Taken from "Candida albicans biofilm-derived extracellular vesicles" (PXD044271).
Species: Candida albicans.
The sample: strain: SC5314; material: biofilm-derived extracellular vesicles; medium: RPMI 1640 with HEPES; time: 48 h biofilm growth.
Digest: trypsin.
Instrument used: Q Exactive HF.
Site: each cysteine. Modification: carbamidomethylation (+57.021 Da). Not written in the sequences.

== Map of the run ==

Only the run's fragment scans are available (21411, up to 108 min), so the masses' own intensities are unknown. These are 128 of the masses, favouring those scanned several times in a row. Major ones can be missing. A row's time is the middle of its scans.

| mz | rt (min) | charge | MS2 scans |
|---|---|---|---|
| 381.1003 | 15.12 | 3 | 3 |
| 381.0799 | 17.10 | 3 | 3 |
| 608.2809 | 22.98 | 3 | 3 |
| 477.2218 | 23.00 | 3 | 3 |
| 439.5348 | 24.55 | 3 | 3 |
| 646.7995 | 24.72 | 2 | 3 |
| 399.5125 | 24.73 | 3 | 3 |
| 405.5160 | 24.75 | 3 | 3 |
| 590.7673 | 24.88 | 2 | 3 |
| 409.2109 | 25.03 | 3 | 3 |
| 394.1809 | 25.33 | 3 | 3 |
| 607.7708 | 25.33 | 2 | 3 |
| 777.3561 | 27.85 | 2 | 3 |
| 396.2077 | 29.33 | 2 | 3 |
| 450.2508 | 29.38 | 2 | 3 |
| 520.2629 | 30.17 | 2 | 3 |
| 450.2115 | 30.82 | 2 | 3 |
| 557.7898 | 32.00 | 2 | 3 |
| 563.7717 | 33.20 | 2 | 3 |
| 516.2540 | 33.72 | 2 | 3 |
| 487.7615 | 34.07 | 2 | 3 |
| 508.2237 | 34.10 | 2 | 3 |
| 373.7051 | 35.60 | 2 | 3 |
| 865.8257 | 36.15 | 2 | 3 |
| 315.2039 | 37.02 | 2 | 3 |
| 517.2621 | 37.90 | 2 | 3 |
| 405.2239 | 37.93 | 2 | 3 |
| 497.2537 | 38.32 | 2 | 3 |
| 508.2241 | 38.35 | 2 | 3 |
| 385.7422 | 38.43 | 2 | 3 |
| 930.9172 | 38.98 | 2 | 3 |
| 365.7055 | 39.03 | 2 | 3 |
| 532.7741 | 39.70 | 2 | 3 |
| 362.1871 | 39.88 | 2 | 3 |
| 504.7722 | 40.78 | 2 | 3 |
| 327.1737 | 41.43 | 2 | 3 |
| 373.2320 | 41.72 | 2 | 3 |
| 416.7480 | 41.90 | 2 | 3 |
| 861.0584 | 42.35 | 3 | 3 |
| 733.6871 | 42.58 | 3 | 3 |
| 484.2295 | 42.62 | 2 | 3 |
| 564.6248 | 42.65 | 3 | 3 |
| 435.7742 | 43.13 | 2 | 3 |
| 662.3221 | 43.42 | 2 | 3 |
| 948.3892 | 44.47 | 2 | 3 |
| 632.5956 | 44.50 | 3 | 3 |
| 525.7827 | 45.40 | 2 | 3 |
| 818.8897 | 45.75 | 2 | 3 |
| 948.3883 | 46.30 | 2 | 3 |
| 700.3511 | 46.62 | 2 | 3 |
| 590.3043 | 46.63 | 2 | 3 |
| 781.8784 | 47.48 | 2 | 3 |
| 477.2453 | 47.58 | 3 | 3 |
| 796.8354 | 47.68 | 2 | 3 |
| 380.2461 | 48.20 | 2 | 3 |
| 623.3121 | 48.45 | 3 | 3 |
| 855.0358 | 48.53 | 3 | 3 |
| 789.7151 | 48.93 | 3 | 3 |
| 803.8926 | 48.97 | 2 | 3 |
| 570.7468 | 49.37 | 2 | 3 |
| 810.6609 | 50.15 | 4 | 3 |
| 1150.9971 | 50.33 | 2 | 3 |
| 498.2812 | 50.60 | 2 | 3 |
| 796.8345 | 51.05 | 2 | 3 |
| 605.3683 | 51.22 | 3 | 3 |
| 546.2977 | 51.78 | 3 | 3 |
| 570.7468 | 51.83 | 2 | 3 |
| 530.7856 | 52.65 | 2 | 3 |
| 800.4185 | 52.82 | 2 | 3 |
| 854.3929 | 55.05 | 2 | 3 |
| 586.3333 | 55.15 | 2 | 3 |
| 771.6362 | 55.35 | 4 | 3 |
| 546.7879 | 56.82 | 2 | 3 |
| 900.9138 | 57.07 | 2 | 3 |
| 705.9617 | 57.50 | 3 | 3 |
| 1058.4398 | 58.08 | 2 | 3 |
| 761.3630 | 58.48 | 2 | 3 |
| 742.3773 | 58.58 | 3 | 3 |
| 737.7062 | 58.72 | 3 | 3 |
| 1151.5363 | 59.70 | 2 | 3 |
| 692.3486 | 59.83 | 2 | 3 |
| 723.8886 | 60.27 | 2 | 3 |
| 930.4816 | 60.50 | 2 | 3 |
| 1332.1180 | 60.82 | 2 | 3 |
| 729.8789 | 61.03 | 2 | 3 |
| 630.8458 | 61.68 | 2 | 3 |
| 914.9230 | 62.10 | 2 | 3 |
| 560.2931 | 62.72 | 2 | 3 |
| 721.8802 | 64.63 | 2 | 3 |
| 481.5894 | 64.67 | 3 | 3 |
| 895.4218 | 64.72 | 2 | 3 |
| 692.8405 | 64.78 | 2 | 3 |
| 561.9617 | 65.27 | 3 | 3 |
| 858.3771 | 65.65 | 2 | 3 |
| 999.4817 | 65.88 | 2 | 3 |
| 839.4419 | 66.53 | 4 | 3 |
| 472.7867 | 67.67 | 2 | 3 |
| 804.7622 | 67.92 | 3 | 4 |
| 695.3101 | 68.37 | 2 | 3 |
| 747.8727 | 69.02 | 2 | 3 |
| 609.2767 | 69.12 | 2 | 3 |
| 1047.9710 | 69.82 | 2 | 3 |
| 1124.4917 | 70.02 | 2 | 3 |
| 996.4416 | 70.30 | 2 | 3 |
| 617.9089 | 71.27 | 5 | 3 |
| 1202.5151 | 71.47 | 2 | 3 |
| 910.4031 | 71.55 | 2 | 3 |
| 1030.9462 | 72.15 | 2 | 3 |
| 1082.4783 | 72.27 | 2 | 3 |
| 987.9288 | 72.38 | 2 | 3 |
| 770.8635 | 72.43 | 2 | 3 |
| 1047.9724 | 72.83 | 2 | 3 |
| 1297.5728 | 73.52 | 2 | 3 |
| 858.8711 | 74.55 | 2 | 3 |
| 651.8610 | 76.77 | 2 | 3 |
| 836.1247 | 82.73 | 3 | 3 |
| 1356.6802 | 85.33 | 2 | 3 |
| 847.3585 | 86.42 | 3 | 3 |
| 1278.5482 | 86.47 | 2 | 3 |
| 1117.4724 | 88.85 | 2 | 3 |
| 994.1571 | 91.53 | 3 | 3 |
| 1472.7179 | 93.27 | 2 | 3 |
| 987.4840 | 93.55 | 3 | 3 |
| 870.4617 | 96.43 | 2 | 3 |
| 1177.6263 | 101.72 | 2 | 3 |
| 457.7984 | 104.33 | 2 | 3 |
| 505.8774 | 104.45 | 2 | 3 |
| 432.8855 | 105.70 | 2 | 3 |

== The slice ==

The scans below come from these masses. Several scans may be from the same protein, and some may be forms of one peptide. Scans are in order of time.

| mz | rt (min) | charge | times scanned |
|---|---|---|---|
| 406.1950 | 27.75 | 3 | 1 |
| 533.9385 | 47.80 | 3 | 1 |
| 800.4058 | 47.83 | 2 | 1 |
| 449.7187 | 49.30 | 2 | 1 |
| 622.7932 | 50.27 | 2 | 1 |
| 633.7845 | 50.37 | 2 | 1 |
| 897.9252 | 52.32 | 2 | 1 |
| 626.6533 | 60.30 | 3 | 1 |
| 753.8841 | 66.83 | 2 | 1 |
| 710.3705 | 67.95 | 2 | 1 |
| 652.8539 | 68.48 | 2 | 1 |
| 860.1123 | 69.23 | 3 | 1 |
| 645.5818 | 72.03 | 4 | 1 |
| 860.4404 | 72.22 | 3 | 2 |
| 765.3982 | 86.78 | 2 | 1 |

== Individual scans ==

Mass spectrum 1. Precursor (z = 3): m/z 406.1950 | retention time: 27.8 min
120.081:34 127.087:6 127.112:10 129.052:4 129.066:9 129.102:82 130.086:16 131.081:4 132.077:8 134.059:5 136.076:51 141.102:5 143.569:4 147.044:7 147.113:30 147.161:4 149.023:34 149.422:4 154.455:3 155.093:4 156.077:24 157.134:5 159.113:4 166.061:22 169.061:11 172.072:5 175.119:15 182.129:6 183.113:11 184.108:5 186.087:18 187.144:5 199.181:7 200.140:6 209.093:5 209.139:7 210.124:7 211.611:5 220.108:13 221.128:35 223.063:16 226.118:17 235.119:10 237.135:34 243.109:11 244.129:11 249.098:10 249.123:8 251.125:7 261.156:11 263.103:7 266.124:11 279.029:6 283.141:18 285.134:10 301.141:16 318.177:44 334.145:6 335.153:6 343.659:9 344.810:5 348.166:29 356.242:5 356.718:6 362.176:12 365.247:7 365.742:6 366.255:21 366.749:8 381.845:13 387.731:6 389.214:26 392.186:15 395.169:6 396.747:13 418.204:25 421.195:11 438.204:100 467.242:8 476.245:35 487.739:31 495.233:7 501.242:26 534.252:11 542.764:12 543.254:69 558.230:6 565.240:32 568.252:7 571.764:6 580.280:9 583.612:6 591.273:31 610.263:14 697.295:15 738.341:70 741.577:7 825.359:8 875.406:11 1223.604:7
Assignments:
imm. F	120.081
y1-18	129.102
y1-17	130.086
y2(2+)	131.081
y1	147.113
b3	243.109
y2-17	244.129
y2	261.156
y3	318.177
y4	389.214
y8(2+)	438.204
y5	476.245
y9(2+)	487.739
y10-18(2+)	542.764
y10-17(2+)	543.254
y11-17(2+)	571.764
y11(2+)	580.280
y6	591.273
y7	738.341
y8	875.406
Sequence: GGQVHFDSAGNK 0.99
Protein: Secreted aspartic protease 6 (SAP6, P43095)

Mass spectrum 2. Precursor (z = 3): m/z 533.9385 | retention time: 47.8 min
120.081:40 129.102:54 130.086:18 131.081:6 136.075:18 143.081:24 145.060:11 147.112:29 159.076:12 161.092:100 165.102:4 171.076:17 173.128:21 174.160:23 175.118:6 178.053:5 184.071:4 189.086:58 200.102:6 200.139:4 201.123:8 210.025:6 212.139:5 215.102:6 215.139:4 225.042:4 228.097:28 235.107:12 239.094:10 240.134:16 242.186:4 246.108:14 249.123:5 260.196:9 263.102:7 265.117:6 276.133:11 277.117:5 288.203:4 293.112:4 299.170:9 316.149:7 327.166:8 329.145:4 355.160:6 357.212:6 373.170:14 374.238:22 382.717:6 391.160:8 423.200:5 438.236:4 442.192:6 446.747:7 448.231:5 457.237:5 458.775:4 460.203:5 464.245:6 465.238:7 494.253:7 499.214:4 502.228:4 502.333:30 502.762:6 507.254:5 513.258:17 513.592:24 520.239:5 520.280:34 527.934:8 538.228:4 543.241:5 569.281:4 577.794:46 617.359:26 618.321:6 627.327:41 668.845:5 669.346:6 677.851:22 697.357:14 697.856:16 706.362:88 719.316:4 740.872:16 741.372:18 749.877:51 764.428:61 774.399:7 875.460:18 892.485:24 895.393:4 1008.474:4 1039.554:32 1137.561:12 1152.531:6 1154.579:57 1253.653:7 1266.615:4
Assignments:
imm. F	120.081
y1-18	129.102
y1-17	130.086
internal GT-28	131.081
internal SG	145.060
y1	147.112
internal GT	159.076
a2	161.092
b2-18	171.076
internal TV-28	173.128
b2	189.086
internal TV	201.123
internal VD	215.102
b3-18	228.097
internal DF-28	235.107
y2-18	242.186
b3	246.108
y2	260.196
internal DF	263.102
internal FQ	276.133
internal TVD	316.149
b4-18	329.145
y3-17	357.212
internal GTVD	373.170
y3	374.238
y6(2+)	382.717
internal DFQ	391.160
internal FQF	423.200
y7-17(2+)	438.236
y7(2+)	446.747
y4	502.333
y8(2+)	520.280
parent-18(3+)	527.934
internal DFQF	538.228
b6-18	543.241
y9-17(2+)	569.281
y9(2+)	577.794
y5	617.359
y10-18(2+)	618.321
y10(2+)	627.327
y11-18(2+)	668.845
y11-18(2+) iso1	669.346
y11(2+)	677.851
y12-18(2+)	697.357
y12-18(2+) iso1	697.856
y12(2+)	706.362
y13-18(2+)	740.872
y13-18(2+) iso1	741.372
y13(2+)	749.877
y6	764.428
y7-17	875.460
y7	892.485
y8	1039.554
y9-17	1137.561
y9	1154.579
y10	1253.653
Sequence: TSGTVDFQFDKNLK 0.99
Protein: Secreted aspartic protease 6 (SAP6, P43095)

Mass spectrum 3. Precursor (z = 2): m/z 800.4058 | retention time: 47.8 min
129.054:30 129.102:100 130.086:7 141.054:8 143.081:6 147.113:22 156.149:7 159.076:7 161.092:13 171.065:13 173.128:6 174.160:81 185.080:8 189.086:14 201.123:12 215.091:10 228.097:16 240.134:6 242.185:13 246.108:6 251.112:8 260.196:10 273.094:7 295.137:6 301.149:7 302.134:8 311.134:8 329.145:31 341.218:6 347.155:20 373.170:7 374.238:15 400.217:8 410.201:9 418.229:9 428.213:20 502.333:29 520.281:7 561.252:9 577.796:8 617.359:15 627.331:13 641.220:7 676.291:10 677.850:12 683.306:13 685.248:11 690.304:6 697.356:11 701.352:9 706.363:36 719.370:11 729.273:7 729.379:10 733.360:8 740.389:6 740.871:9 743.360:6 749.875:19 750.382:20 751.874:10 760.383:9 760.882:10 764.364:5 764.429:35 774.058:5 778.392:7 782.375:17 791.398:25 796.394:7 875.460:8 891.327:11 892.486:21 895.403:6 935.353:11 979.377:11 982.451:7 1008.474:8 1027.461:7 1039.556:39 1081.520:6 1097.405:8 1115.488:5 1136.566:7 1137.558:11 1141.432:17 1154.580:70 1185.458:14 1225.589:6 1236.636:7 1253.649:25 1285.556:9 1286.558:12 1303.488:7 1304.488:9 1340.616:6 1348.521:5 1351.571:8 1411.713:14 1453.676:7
Same neutral mass as scan 2, in a different charge state and at about the same time. Shared peaks include that scan's y8(2+), y9, y9(2+), y10, y10(2+), y11(2+), y12(2+) and y13(2+).
Assignments:
y1-18	129.102
y1-17	130.086
y1	147.113
internal GT	159.076
a2	161.092
b2	189.086
b3-18	228.097
y2-18	242.185
b3	246.108
y2	260.196
b4-18	329.145
b4	347.155
internal GTVD	373.170
y3	374.238
b5-18	428.213
y4	502.333
y8(2+)	520.281
b6	561.252
y9(2+)	577.796
y5	617.359
y10(2+)	627.331
y11(2+)	677.850
b7-18	690.304
y12-18(2+)	697.356
y12(2+)	706.363
y13-18(2+)	740.871
y13(2+)	749.875
y13(2+) iso1	750.382
y6	764.429
parent-18(2+)	791.398
y7-17	875.460
y7	892.486
y8	1039.556
y9-18	1136.566
y9-17	1137.558
y9	1154.580
y10	1253.649
b12	1340.616
y12	1411.713
Sequence: TSGTVDFQFDKNLK 0.99
Protein: Secreted aspartic protease 6 (SAP6, P43095)
Probably co-isolated: ISIGGGSCAISGGYGSR/2 at m/z 799.88, with b2 201.123, y7 683.306, y8 796.394, y10 1027.461, y14 1285.556

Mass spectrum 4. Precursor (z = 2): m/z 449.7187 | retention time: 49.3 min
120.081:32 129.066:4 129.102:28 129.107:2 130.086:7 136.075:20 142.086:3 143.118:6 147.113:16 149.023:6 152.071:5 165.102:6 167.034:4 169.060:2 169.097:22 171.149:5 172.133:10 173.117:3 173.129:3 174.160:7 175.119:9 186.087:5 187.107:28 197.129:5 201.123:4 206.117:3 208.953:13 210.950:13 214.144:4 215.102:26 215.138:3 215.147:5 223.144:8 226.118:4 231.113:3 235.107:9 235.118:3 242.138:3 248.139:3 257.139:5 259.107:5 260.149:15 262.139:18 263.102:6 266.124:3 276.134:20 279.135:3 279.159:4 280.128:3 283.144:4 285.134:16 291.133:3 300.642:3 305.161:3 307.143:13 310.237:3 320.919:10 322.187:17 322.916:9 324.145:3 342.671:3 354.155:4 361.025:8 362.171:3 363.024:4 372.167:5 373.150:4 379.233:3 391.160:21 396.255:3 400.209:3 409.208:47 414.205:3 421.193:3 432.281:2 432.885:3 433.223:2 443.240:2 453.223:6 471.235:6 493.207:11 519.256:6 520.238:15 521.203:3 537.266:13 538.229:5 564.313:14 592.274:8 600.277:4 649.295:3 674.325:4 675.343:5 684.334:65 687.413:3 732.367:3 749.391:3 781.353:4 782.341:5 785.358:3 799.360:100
Assignments:
imm. F	120.081
y1-18	129.102
y1-17	130.086
y1	147.113
a2	187.107
b2	215.102
internal DF-28	235.107
internal FQ-28	248.139
y2	262.139
internal DF	263.102
internal FQ	276.134
y5(2+)	342.671
b3	362.171
internal DFQ	391.160
y3	409.208
y4-18	519.256
y4-17	520.238
y4	537.266
internal DFQF	538.229
y5	684.334
y6-18	781.353
y6-17	782.341
y6	799.360
Sequence: VDFQFDK 0.99
Protein: Secreted aspartic protease 6 (SAP6, P43095)

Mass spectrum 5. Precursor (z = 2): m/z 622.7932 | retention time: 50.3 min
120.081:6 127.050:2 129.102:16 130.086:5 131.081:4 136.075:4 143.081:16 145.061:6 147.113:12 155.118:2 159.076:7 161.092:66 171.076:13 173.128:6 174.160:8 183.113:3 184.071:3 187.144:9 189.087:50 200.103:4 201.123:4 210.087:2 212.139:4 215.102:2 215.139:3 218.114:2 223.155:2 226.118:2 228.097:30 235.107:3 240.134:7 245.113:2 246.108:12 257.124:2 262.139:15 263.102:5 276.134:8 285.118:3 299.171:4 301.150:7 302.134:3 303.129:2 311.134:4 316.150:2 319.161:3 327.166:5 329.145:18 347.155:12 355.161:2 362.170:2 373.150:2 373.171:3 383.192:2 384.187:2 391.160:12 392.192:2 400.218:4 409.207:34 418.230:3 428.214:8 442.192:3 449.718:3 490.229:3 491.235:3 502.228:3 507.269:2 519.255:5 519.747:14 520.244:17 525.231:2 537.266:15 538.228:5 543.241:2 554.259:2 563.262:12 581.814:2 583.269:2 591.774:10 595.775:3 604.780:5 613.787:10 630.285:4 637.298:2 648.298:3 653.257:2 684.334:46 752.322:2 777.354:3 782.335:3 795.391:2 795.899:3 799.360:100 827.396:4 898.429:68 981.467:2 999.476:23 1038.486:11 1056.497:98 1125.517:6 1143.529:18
Relative to scan 4, this peptide measures about 346.15 Da heavier. The peaks in common include scan 4's y1, y2, y3, y4, y5 and y6.
Assignments:
imm. F	120.081
internal SG-18	127.050
y1-18	129.102
y1-17	130.086
internal GT-28	131.081
internal SG	145.061
y1	147.113
internal GT	159.076
a2	161.092
b2-18	171.076
internal TV-28	173.128
internal TV-18	183.113
b2	189.087
internal TV	201.123
internal VD	215.102
a3	218.114
b3-18	228.097
internal DF-28	235.107
y2-17	245.113
b3	246.108
y2	262.139
internal DF	263.102
internal FQ	276.134
internal TVD	316.150
a4	319.161
b4-18	329.145
b4	347.155
internal VDF	362.170
internal GTVD	373.171
internal DFQ	391.160
y3	409.207
b5-18	428.214
y7(2+)	449.718
internal VDFQ	490.229
y8-18(2+)	491.235
y4-18	519.255
y9-18(2+)	519.747
y4-17	520.244
y4	537.266
internal DFQF	538.228
b6-18	543.241
y10-18(2+)	563.262
parent-18(2+)	613.787
y5	684.334
y6-17	782.335
y6	799.360
y7	898.429
y8-18	981.467
y8	999.476
y9-18	1038.486
y9	1056.497
y10-18	1125.517
y10	1143.529
Sequence: TSGTVDFQFDK 0.99
Protein: Secreted aspartic protease 6 (SAP6, P43095)

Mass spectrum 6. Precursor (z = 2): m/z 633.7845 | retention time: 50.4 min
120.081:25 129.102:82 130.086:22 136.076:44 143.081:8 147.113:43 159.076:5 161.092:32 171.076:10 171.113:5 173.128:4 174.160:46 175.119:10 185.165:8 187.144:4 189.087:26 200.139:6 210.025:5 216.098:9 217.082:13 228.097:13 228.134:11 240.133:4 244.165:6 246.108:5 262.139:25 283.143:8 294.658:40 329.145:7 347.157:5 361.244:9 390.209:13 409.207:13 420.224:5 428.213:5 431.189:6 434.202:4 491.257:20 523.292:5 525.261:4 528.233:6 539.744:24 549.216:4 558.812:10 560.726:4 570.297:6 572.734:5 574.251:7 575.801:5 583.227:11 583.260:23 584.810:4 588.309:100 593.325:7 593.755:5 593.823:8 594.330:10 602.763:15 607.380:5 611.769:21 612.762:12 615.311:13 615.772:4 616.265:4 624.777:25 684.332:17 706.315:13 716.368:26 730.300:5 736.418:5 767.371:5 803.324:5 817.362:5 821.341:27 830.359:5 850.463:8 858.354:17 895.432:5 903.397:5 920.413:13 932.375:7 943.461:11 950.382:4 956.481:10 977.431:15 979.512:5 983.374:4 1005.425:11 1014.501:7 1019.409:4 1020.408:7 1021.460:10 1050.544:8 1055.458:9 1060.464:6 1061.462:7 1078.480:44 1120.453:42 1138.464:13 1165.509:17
Against scan 5, the neutral mass is about 21.98 Da heavier. Shared peaks include scan 5's b2, b3, b4, y1, y2, y3 and y5. Shifted by that mass: scan 5's y6 to 821.341, y7 to 920.413, y8 to 1021.460, y9 to 1078.480, y10 to 1165.509.
Assignments:
imm. F	120.081
y1-18	129.102
y1-17	130.086
y1	147.113
internal GT	159.076
a2	161.092
b2-18	171.076
b2	189.087
b3-18	228.097
b3	246.108
y2	262.139
b4-18	329.145
b4	347.157
y3	409.207
b5-18	428.213
y9(2+)	539.744
y10-18(2+)	574.251
b6	583.227
y10(2+)	583.260
parent-18(2+)	624.777
y5	684.332
b7	730.300
y6-18	803.324
y6	821.341
a8	830.359
b8	858.354
y7	920.413
a9	977.431
b9	1005.425
y8	1021.460
y9-18	1060.464
y9-17	1061.462
y9	1078.480
b10	1120.453
y10	1165.509
Sequence: TSGTVDFQFDK with a sodium ion in place of a proton (+21.982 Da); the site is not settled 0.90
Protein: Secreted aspartic protease 6 (SAP6, P43095)

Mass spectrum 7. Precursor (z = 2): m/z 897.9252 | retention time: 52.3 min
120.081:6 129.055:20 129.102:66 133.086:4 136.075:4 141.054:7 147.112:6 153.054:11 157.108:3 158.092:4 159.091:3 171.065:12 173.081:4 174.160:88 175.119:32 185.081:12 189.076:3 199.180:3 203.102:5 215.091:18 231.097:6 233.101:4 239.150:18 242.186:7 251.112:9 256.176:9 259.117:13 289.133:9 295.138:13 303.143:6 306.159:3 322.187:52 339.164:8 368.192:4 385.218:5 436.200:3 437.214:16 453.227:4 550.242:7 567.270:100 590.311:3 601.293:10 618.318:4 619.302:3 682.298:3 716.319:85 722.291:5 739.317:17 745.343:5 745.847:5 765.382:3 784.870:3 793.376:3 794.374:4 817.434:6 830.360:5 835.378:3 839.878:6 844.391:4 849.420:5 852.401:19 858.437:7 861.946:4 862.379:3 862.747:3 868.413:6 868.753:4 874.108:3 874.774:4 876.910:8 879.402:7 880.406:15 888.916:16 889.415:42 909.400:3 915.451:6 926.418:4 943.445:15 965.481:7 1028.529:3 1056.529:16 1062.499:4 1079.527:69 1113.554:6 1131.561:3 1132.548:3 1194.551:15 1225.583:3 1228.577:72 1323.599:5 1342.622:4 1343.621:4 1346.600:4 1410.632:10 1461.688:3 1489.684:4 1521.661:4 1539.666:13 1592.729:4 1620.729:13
Assignments:
imm. F	120.081
y1-18	157.108
y1-17	158.092
y1	175.119
b2-17	239.150
b2	256.176
y2-17	289.133
y2	306.159
b3-17	368.192
b3	385.218
y3-17	436.200
y3	453.227
y4-17	550.242
y4	567.270
b5	601.293
y5	682.298
b6	716.319
y6-17	722.291
y6	739.317
b13(2+)	745.343
b13(2+) iso1	745.847
b7	830.360
y7-17	835.378
y14-17(2+)	839.878
y7	852.401
parent-18(2+)	888.916
parent-17(2+)	889.415
a8	915.451
b8-17	926.418
b8	943.445
y8	965.481
a9	1028.529
b9	1056.529
y9-17	1062.499
y9	1079.527
b10	1113.554
y10	1194.551
b11	1228.577
y11	1323.599
b12	1342.622
b12 iso1	1343.621
y12	1410.632
a13	1461.688
b13	1489.684
y13-18	1521.661
y13	1539.666
a14	1592.729
b14	1620.729
Sequence: VRESEDNILGDNFMR 0.99
Protein: Secreted aspartic protease 6 (SAP6, P43095) (or a close relative)

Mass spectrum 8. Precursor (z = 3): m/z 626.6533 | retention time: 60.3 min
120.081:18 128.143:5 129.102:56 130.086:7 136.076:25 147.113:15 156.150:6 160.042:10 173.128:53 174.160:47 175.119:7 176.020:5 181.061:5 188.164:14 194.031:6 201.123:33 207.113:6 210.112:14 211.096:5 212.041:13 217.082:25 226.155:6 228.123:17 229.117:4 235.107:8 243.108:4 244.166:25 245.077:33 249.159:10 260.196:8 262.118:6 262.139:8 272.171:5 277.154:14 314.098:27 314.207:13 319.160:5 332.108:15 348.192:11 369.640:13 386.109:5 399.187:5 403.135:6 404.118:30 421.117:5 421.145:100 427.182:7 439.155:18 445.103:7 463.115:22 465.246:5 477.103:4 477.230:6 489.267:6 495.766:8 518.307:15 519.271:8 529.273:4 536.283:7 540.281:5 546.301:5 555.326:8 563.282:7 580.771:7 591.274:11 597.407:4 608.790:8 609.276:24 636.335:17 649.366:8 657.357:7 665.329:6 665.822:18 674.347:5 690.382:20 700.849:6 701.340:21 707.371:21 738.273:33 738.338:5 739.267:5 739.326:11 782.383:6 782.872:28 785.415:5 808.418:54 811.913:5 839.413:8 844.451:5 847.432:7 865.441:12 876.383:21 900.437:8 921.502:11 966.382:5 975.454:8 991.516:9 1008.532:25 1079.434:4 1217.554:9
Assignments:
imm. F	120.081
y1-18	129.102
y1-17	130.086
imm. Y	136.076
y1	147.113
a2	173.128
b2	201.123
internal GGQ	243.108
y2	262.139
b3	314.207
y3	319.160
internal IYA	348.192
y5	477.230
y11(2+)	580.771
y12(2+)	609.276
y13(2+)	665.822
y14(2+)	701.340
y7	739.326
y15(2+)	782.872
y16(2+)	839.413
y8	876.383
y9	975.454
y12	1217.554
Sequence: SIIYALGGQVHFDSAGN[+0.9840]K 0.99
Protein: Secreted aspartic protease 6 (SAP6, P43095)

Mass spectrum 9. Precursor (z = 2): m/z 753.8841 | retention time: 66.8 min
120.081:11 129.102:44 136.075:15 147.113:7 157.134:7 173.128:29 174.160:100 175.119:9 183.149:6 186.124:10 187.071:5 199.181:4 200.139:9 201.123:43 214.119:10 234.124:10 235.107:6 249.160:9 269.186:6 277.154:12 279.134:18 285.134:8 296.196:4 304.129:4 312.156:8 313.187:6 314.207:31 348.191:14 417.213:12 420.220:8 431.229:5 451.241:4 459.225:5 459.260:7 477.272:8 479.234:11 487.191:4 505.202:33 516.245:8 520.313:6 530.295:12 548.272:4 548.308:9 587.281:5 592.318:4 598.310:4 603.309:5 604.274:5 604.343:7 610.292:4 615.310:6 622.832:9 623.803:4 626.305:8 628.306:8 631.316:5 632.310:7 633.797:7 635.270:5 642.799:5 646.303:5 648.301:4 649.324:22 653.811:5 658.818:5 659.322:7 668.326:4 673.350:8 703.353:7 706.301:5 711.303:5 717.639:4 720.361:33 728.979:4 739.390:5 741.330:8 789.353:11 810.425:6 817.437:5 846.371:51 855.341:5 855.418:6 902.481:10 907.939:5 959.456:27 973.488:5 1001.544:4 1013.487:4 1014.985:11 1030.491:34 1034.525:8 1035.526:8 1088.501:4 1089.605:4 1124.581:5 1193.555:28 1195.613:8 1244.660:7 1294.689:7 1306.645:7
Against scan 8, this peptide measures about 371.18 Da lighter. Recurring here: scan 8's b2 and b3. Moved by the same mass: that scan's y8 to 505.202 (y4 here), y9 to 604.274 (y5 here), y12 to 846.371 (y8 here).
Assignments:
imm. F	120.081
imm. Y	136.075
a2	173.128
b2	201.123
b3-18	296.196
b3	314.207
internal IYA	348.191
b4-18	459.260
b4	477.272
y4-18	487.191
y4	505.202
a5	520.313
b5-18	530.295
b5	548.308
y5	604.274
y7	789.353
y8	846.371
y9	959.456
y10	1030.491
y11	1193.555
y12	1306.645
Sequence: SIIYALGGQVHFDS 0.99
Protein: Secreted aspartic protease 6 (SAP6, P43095)

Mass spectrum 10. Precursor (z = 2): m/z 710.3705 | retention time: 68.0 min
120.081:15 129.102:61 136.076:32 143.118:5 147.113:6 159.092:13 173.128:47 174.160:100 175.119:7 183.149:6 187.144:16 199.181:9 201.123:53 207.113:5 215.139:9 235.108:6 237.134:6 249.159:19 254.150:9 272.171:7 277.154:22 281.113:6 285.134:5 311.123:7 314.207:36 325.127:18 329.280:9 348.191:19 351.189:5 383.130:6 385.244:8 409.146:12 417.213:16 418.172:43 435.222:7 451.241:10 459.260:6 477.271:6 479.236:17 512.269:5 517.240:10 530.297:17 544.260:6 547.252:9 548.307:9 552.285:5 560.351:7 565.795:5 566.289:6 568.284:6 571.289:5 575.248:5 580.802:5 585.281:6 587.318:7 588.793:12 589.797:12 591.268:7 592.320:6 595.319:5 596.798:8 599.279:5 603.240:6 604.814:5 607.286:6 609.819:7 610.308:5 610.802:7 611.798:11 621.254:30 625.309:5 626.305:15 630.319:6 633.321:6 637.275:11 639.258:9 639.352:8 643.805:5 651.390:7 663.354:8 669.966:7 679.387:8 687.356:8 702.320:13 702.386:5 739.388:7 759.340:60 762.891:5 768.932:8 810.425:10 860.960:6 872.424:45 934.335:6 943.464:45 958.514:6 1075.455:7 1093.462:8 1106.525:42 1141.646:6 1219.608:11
Compared with scan 9, this peptide measures about 87.03 Da lighter. Recurring here: that scan's b2, b3, b4 and b5. Moved by the same mass: scan 9's y4 to 418.172 (y3 here), y5 to 517.240 (y4 here), y7 to 702.320 (y6 here), y8 to 759.340 (y7 here), y9 to 872.424 (y8 here).
Assignments:
imm. F	120.081
imm. Y	136.076
a2	173.128
b2	201.123
y2	281.113
b3	314.207
internal IYA	348.191
y3	418.172
b4-18	459.260
b4	477.271
y4	517.240
b5-18	530.297
b5	548.307
y11(2+)	610.308
y6	702.320
y7	759.340
y8	872.424
y9	943.464
y10	1106.525
y11	1219.608
Sequence: SIIYALGGQVHFD 0.90
Protein: Secreted aspartic protease 6 (SAP6, P43095)

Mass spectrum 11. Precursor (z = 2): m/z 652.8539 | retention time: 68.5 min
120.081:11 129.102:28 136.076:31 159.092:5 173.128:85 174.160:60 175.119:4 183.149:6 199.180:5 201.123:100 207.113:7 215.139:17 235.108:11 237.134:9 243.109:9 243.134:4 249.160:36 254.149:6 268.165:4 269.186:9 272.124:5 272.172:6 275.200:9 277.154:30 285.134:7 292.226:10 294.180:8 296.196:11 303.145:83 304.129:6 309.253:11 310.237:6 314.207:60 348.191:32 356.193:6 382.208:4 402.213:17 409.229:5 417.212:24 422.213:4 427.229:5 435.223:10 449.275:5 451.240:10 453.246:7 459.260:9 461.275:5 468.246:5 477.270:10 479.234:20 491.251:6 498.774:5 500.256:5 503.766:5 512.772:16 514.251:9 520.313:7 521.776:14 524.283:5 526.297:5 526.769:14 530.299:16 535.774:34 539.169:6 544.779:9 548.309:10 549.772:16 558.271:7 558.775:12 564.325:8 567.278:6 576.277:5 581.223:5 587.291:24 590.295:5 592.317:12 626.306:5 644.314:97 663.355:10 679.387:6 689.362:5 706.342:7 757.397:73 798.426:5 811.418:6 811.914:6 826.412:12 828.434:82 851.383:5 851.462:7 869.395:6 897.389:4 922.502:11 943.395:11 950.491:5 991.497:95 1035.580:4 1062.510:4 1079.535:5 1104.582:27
Relative to scan 10, this peptide measures about 115.03 Da lighter. Shared peaks include that scan's b2, b3, b4 and b5. Shifted by that mass: scan 10's y3 to 303.145 (y2 here), y4 to 402.213 (y3 here), y6 to 587.291 (y5 here), y7 to 644.314 (y6 here), y8 to 757.397 (y7 here).
Assignments:
imm. F	120.081
imm. Y	136.076
a2	173.128
b2	201.123
internal YA-28	207.113
internal YA	235.108
internal VH	237.134
internal GGQ	243.109
internal IY-28	249.160
internal IY	277.154
y2-18	285.134
b3-18	296.196
y2	303.145
b3	314.207
internal IYA	348.191
internal LGGQ	356.193
y3	402.213
internal GQVH	422.213
a4	449.275
b4-18	459.260
internal IIYA	461.275
b4	477.270
a5	520.313
b5-18	530.299
b5	548.309
y5	587.291
y6	644.314
y7	757.397
y8	828.434
y9	991.497
y10	1104.582
Sequence: SIIYALGGQVHF 0.99
Protein: Secreted aspartic protease 6 (SAP6, P43095)

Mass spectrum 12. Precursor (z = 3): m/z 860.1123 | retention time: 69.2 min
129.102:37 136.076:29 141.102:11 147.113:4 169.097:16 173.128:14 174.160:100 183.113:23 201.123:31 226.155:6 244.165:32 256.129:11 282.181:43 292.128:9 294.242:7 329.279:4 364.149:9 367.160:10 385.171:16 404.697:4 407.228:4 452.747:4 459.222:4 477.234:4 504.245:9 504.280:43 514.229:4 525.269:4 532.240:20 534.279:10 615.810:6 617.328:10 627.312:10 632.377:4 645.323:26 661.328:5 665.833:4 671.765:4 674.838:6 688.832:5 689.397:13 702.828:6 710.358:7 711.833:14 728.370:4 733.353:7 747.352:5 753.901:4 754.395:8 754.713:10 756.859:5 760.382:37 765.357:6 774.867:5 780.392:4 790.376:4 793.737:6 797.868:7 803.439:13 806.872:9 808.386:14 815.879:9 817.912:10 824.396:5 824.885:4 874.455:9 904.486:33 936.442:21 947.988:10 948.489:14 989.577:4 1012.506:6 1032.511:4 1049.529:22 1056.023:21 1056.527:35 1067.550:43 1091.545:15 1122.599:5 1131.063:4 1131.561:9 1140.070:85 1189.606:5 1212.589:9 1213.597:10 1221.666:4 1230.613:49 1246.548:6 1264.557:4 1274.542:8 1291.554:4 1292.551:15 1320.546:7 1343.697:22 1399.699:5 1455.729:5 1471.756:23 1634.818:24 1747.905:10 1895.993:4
Assignments:
y1-18	129.102
imm. Y	136.076
internal PA-28	141.102
y1	147.113
internal PA	169.097
a2	173.128
b2-18	183.113
b2	201.123
y2-18	226.155
y2	244.165
internal PAS	256.129
b3-18	282.181
internal YQ	292.128
internal SEF	364.149
internal PASE	385.171
y3	407.228
y8(2+)	452.747
internal SEFL	477.234
y4	504.280
y9-18(2+)	525.269
internal PASEF	532.240
y9(2+)	534.279
y10(2+)	615.810
y5	632.377
internal PASEFL	645.323
y6	689.397
y19(3+)	760.382
y7	803.439
y13(2+)	817.912
y14(2+)	874.455
y8	904.486
y15(2+)	947.988
y15(2+) iso1	948.489
y16(2+)	1012.506
y17(2+)	1056.023
y17(2+) iso1	1056.527
y9	1067.550
y18(2+)	1091.545
y19-18(2+)	1131.063
y19-17(2+)	1131.561
y19(2+)	1140.070
y20(2+)	1189.606
y10-17	1213.597
y10	1230.613
y11	1343.697
y12	1471.756
y13	1634.818
y14	1747.905
Sequence: ISVPASEFLYQLYYTNGKPYPK 0.99
Protein: Secreted aspartic protease 6 (SAP6, P43095)

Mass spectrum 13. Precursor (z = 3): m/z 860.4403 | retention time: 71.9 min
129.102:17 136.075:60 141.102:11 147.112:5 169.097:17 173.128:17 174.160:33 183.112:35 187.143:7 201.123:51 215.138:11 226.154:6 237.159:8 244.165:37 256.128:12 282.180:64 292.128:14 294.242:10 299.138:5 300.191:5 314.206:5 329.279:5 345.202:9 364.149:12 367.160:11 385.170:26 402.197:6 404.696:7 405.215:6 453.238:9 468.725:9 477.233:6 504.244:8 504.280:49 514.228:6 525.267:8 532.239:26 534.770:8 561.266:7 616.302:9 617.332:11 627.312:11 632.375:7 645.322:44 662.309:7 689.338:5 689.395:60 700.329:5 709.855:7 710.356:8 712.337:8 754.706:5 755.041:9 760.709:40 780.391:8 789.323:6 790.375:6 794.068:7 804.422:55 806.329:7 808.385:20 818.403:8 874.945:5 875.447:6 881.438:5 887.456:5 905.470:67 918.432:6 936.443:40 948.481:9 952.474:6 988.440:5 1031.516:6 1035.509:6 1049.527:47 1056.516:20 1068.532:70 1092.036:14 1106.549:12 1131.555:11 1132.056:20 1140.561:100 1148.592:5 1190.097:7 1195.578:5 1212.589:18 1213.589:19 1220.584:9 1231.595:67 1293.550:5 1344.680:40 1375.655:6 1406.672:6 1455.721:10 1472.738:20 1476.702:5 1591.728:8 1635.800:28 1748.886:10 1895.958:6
Against scan 12, the neutral mass is about 0.98 Da heavier. The peaks in common include scan 12's b2, y1, y2, y4, y5 and y6. Shifted by that mass, divided by the ion's charge: scan 12's y7 to 804.422, y8 to 905.470, y8(2+) to 453.238, y9 to 1068.532, y9(2+) to 534.770.
Assignments:
y1-18	129.102
imm. Y	136.075
internal PA-28	141.102
y1	147.112
internal PA	169.097
a2	173.128
b2-18	183.112
b2	201.123
y2-18	226.154
y2	244.165
internal PAS	256.128
b3-18	282.180
internal YQ	292.128
b3	300.191
y6(2+)	345.202
internal SEF	364.149
internal PASE	385.170
internal TN[+0.9840]GK	402.197
internal LYQ	405.215
y8(2+)	453.238
internal SEFL	477.233
y4	504.280
internal PASEF	532.239
y9(2+)	534.770
y10(2+)	616.302
y5	632.375
internal PASEFL	645.322
y6	689.395
y19(3+)	760.709
y7	804.422
y13(2+)	818.403
y14(2+)	874.945
y14(2+) iso1	875.447
y8-18	887.456
y8	905.470
y15(2+)	948.481
y17(2+)	1056.516
y9	1068.532
y18(2+)	1092.036
y19-18(2+)	1131.555
y19-17(2+)	1132.056
y19(2+)	1140.561
y20(2+)	1190.097
y10-18	1213.589
y10	1231.595
y11	1344.680
y12-17	1455.721
y12	1472.738
y13	1635.800
y14	1748.886
y15	1895.958
Sequence: ISVPASEFLYQLYYTN[+0.9840]GKPYPK 0.99
Protein: Secreted aspartic protease 6 (SAP6, P43095)

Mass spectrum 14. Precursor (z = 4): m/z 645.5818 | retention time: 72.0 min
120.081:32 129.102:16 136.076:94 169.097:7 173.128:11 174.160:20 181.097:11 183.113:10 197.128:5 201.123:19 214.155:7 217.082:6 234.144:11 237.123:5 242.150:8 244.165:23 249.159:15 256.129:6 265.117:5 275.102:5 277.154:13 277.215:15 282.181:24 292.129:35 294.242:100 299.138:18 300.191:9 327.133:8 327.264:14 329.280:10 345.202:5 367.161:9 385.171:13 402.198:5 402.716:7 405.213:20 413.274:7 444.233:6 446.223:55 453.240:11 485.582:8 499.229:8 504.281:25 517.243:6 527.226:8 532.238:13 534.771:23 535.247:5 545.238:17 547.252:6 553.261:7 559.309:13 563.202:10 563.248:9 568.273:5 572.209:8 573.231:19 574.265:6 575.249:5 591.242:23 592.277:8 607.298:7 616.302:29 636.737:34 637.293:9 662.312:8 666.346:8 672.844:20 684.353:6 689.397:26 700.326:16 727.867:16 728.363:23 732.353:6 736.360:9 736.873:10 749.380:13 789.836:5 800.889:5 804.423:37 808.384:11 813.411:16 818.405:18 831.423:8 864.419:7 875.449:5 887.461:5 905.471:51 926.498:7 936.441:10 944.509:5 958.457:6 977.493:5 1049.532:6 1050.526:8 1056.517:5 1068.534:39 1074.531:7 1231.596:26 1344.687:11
The same neutral mass as scan 13, at another charge and at about the same time. The peaks in common include scan 13's y8(2+), y9, y9(2+), y10, y10(2+), y11, y13(2+) and y17(2+).
Assignments:
imm. F	120.081
y1-18	129.102
imm. Y	136.076
internal PA	169.097
a2	173.128
b2-18	183.113
internal VP	197.128
b2	201.123
internal QL-28	214.155
internal SE	217.082
internal YT-28	237.123
internal QL	242.150
y2	244.165
internal LY-28	249.159
internal PAS	256.129
internal YT	265.117
internal LY	277.154
b3-18	282.181
internal YQ	292.129
internal YY-28	299.138
b3	300.191
internal YY	327.133
y6(2+)	345.202
internal PASE	385.171
internal TN[+0.9840]GK	402.198
y7(2+)	402.716
internal LYQ	405.213
y8-18(2+)	444.233
y8(2+)	453.240
y4	504.281
internal PASEF	532.238
y9(2+)	534.771
internal EFLY	553.261
internal YQLY	568.273
y10-18(2+)	607.298
y10(2+)	616.302
b7-18	666.346
y11(2+)	672.844
b7	684.353
y6	689.397
y12-18(2+)	727.867
y18(3+)	728.363
y12(2+)	736.873
y7	804.423
b8-18	813.411
y13(2+)	818.405
b8	831.423
y8-18	887.461
y8	905.471
b9-18	926.498
b9	944.509
y9-18	1050.526
y17(2+)	1056.517
y9	1068.534
y10	1231.596
y11	1344.687
Sequence: ISVPASEFLYQLYYTN[+0.9840]GKPYPK 0.99
Protein: Secreted aspartic protease 6 (SAP6, P43095)

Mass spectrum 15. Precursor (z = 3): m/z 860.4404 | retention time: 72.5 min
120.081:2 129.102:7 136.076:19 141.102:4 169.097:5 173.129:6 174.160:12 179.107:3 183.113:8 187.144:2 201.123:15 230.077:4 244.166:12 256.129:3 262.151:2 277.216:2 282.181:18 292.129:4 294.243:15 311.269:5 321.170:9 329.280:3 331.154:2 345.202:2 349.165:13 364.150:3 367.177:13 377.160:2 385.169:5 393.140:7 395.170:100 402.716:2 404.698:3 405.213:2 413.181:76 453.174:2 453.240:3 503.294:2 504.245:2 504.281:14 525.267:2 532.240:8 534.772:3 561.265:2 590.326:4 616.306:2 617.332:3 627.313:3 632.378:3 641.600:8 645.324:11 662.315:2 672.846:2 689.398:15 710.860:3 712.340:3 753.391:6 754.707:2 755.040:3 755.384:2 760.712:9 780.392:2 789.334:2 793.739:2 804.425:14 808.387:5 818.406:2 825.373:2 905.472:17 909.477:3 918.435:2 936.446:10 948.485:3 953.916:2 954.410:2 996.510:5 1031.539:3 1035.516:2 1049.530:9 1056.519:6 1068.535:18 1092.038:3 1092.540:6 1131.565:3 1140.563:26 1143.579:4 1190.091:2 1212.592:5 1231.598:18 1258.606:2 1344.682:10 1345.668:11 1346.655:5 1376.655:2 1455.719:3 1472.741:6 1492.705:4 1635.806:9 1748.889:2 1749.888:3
The same precursor as scan 13. Shared peaks include that scan's y13(2+), y14, y15(2+), y17(2+), y18(2+), y19(2+), y19(3+) and y20(2+).
Assignments:
imm. F	120.081
y1-18	129.102
imm. Y	136.076
a2	173.129
b2-18	183.113
b2	201.123
y2	244.166
internal PAS	256.129
b3-18	282.181
y6(2+)	345.202
internal SEF	364.150
internal PASE	385.169
y7(2+)	402.716
internal LYQ	405.213
y8(2+)	453.240
y4	504.281
internal PASEF	532.240
y9(2+)	534.772
y10(2+)	616.306
y5	632.378
internal PASEFL	645.324
y11(2+)	672.846
y6	689.398
y19(3+)	760.712
y20(3+)	793.739
y7	804.425
y13(2+)	818.406
y8	905.472
y15(2+)	948.485
y17(2+)	1056.519
y9	1068.535
y18(2+)	1092.038
y18(2+) iso1	1092.540
y19-18(2+)	1131.565
y19(2+)	1140.563
y20(2+)	1190.091
y10	1231.598
y11	1344.682
y12-17	1455.719
y12	1472.741
y13	1635.806
y14	1748.889
y14 iso1	1749.888
Sequence: ISVPASEFLYQLYYTN[+0.9840]GKPYPK 0.99
Protein: Secreted aspartic protease 6 (SAP6, P43095)

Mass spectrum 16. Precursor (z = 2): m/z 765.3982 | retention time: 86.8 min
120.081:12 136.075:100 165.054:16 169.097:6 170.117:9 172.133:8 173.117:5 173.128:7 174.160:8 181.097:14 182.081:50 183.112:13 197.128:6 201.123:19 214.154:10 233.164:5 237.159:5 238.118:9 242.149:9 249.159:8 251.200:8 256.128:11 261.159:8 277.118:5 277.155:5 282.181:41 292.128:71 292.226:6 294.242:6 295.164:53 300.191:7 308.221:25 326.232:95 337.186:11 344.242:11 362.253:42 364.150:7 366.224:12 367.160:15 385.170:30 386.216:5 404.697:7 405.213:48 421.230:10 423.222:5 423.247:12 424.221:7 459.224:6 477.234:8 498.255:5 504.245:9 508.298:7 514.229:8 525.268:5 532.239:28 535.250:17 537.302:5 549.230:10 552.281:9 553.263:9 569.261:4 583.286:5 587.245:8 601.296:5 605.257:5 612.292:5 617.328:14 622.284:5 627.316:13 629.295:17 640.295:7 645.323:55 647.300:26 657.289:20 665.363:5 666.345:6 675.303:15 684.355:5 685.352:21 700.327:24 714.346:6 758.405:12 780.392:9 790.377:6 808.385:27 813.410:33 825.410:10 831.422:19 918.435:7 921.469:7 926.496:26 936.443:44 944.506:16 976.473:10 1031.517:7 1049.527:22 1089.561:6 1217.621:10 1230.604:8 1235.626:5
Relative to scan 12, this peptide measures about 1048.53 Da lighter. The peaks in common include scan 12's b2. Shifted by that mass: that scan's y10 to 182.081 (y1 here), y11 to 295.164 (y2 here), y12 to 423.222 (y3 here).
Assignments:
imm. F	120.081
imm. Y	136.075
a2	173.128
y1	182.081
b2-18	183.112
b2	201.123
internal PAS-18	238.118
internal PAS	256.128
y2-18	277.155
b3-18	282.181
y2	295.164
b3	300.191
internal SEF	364.150
internal PASE	385.170
y3-18	405.213
y3	423.222
internal FLY	424.221
internal SEFL	477.234
internal PASEF	532.239
b6-18	537.302
internal FLYQ	552.281
internal EFLY	553.263
y4-17	569.261
internal PASEFL	645.323
b7-18	666.345
b7	684.355
b8-18	813.410
b8	831.422
b9-18	926.496
b9	944.506
b10-18	1089.561
b11-18	1217.621
y10	1230.604
b11	1235.626
Sequence: ISVPASEFLYQLY 0.99
Protein: Secreted aspartic protease 6 (SAP6, P43095) (or a close relative)

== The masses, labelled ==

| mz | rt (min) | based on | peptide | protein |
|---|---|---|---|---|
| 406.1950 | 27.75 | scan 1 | GGQVHFDSAGNK | SAP6 |
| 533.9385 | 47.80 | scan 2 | TSGTVDFQFDKNLK | SAP6 |
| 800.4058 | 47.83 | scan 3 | TSGTVDFQFDKNLK | SAP6 |
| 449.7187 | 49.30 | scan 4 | VDFQFDK | SAP6 |
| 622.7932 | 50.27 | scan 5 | TSGTVDFQFDK | SAP6 |
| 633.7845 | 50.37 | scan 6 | TSGTVDFQFDK with a sodium ion in place of a proton (+21.982 Da) (unlocalised) | SAP6 |
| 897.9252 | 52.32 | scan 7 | VRESEDNILGDNFMR | SAP6 (or a close relative) |
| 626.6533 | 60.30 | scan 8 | SIIYALGGQVHFDSAGN[+0.9840]K | SAP6 |
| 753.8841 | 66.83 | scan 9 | SIIYALGGQVHFDS | SAP6 |
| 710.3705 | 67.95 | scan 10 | SIIYALGGQVHFD | SAP6 |
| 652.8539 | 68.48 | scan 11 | SIIYALGGQVHF | SAP6 |
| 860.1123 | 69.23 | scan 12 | ISVPASEFLYQLYYTNGKPYPK | SAP6 |
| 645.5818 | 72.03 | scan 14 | ISVPASEFLYQLYYTN[+0.9840]GKPYPK | SAP6 |
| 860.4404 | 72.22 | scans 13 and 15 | ISVPASEFLYQLYYTN[+0.9840]GKPYPK | SAP6 |
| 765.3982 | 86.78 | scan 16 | ISVPASEFLYQLY | SAP6 (or a close relative) |

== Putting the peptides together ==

- Scans 1, 2, 3, 4, 5, 6, 7, 8, 9, 10, 11, 12, 13, 14, 15 and 16: 11 peptides of Secreted aspartic protease 6 (SAP6, P43095). These scans cover residues 309-326, 334-369 and 374-388 of its 418 residues. 2 of the peptides could also come from a close relative.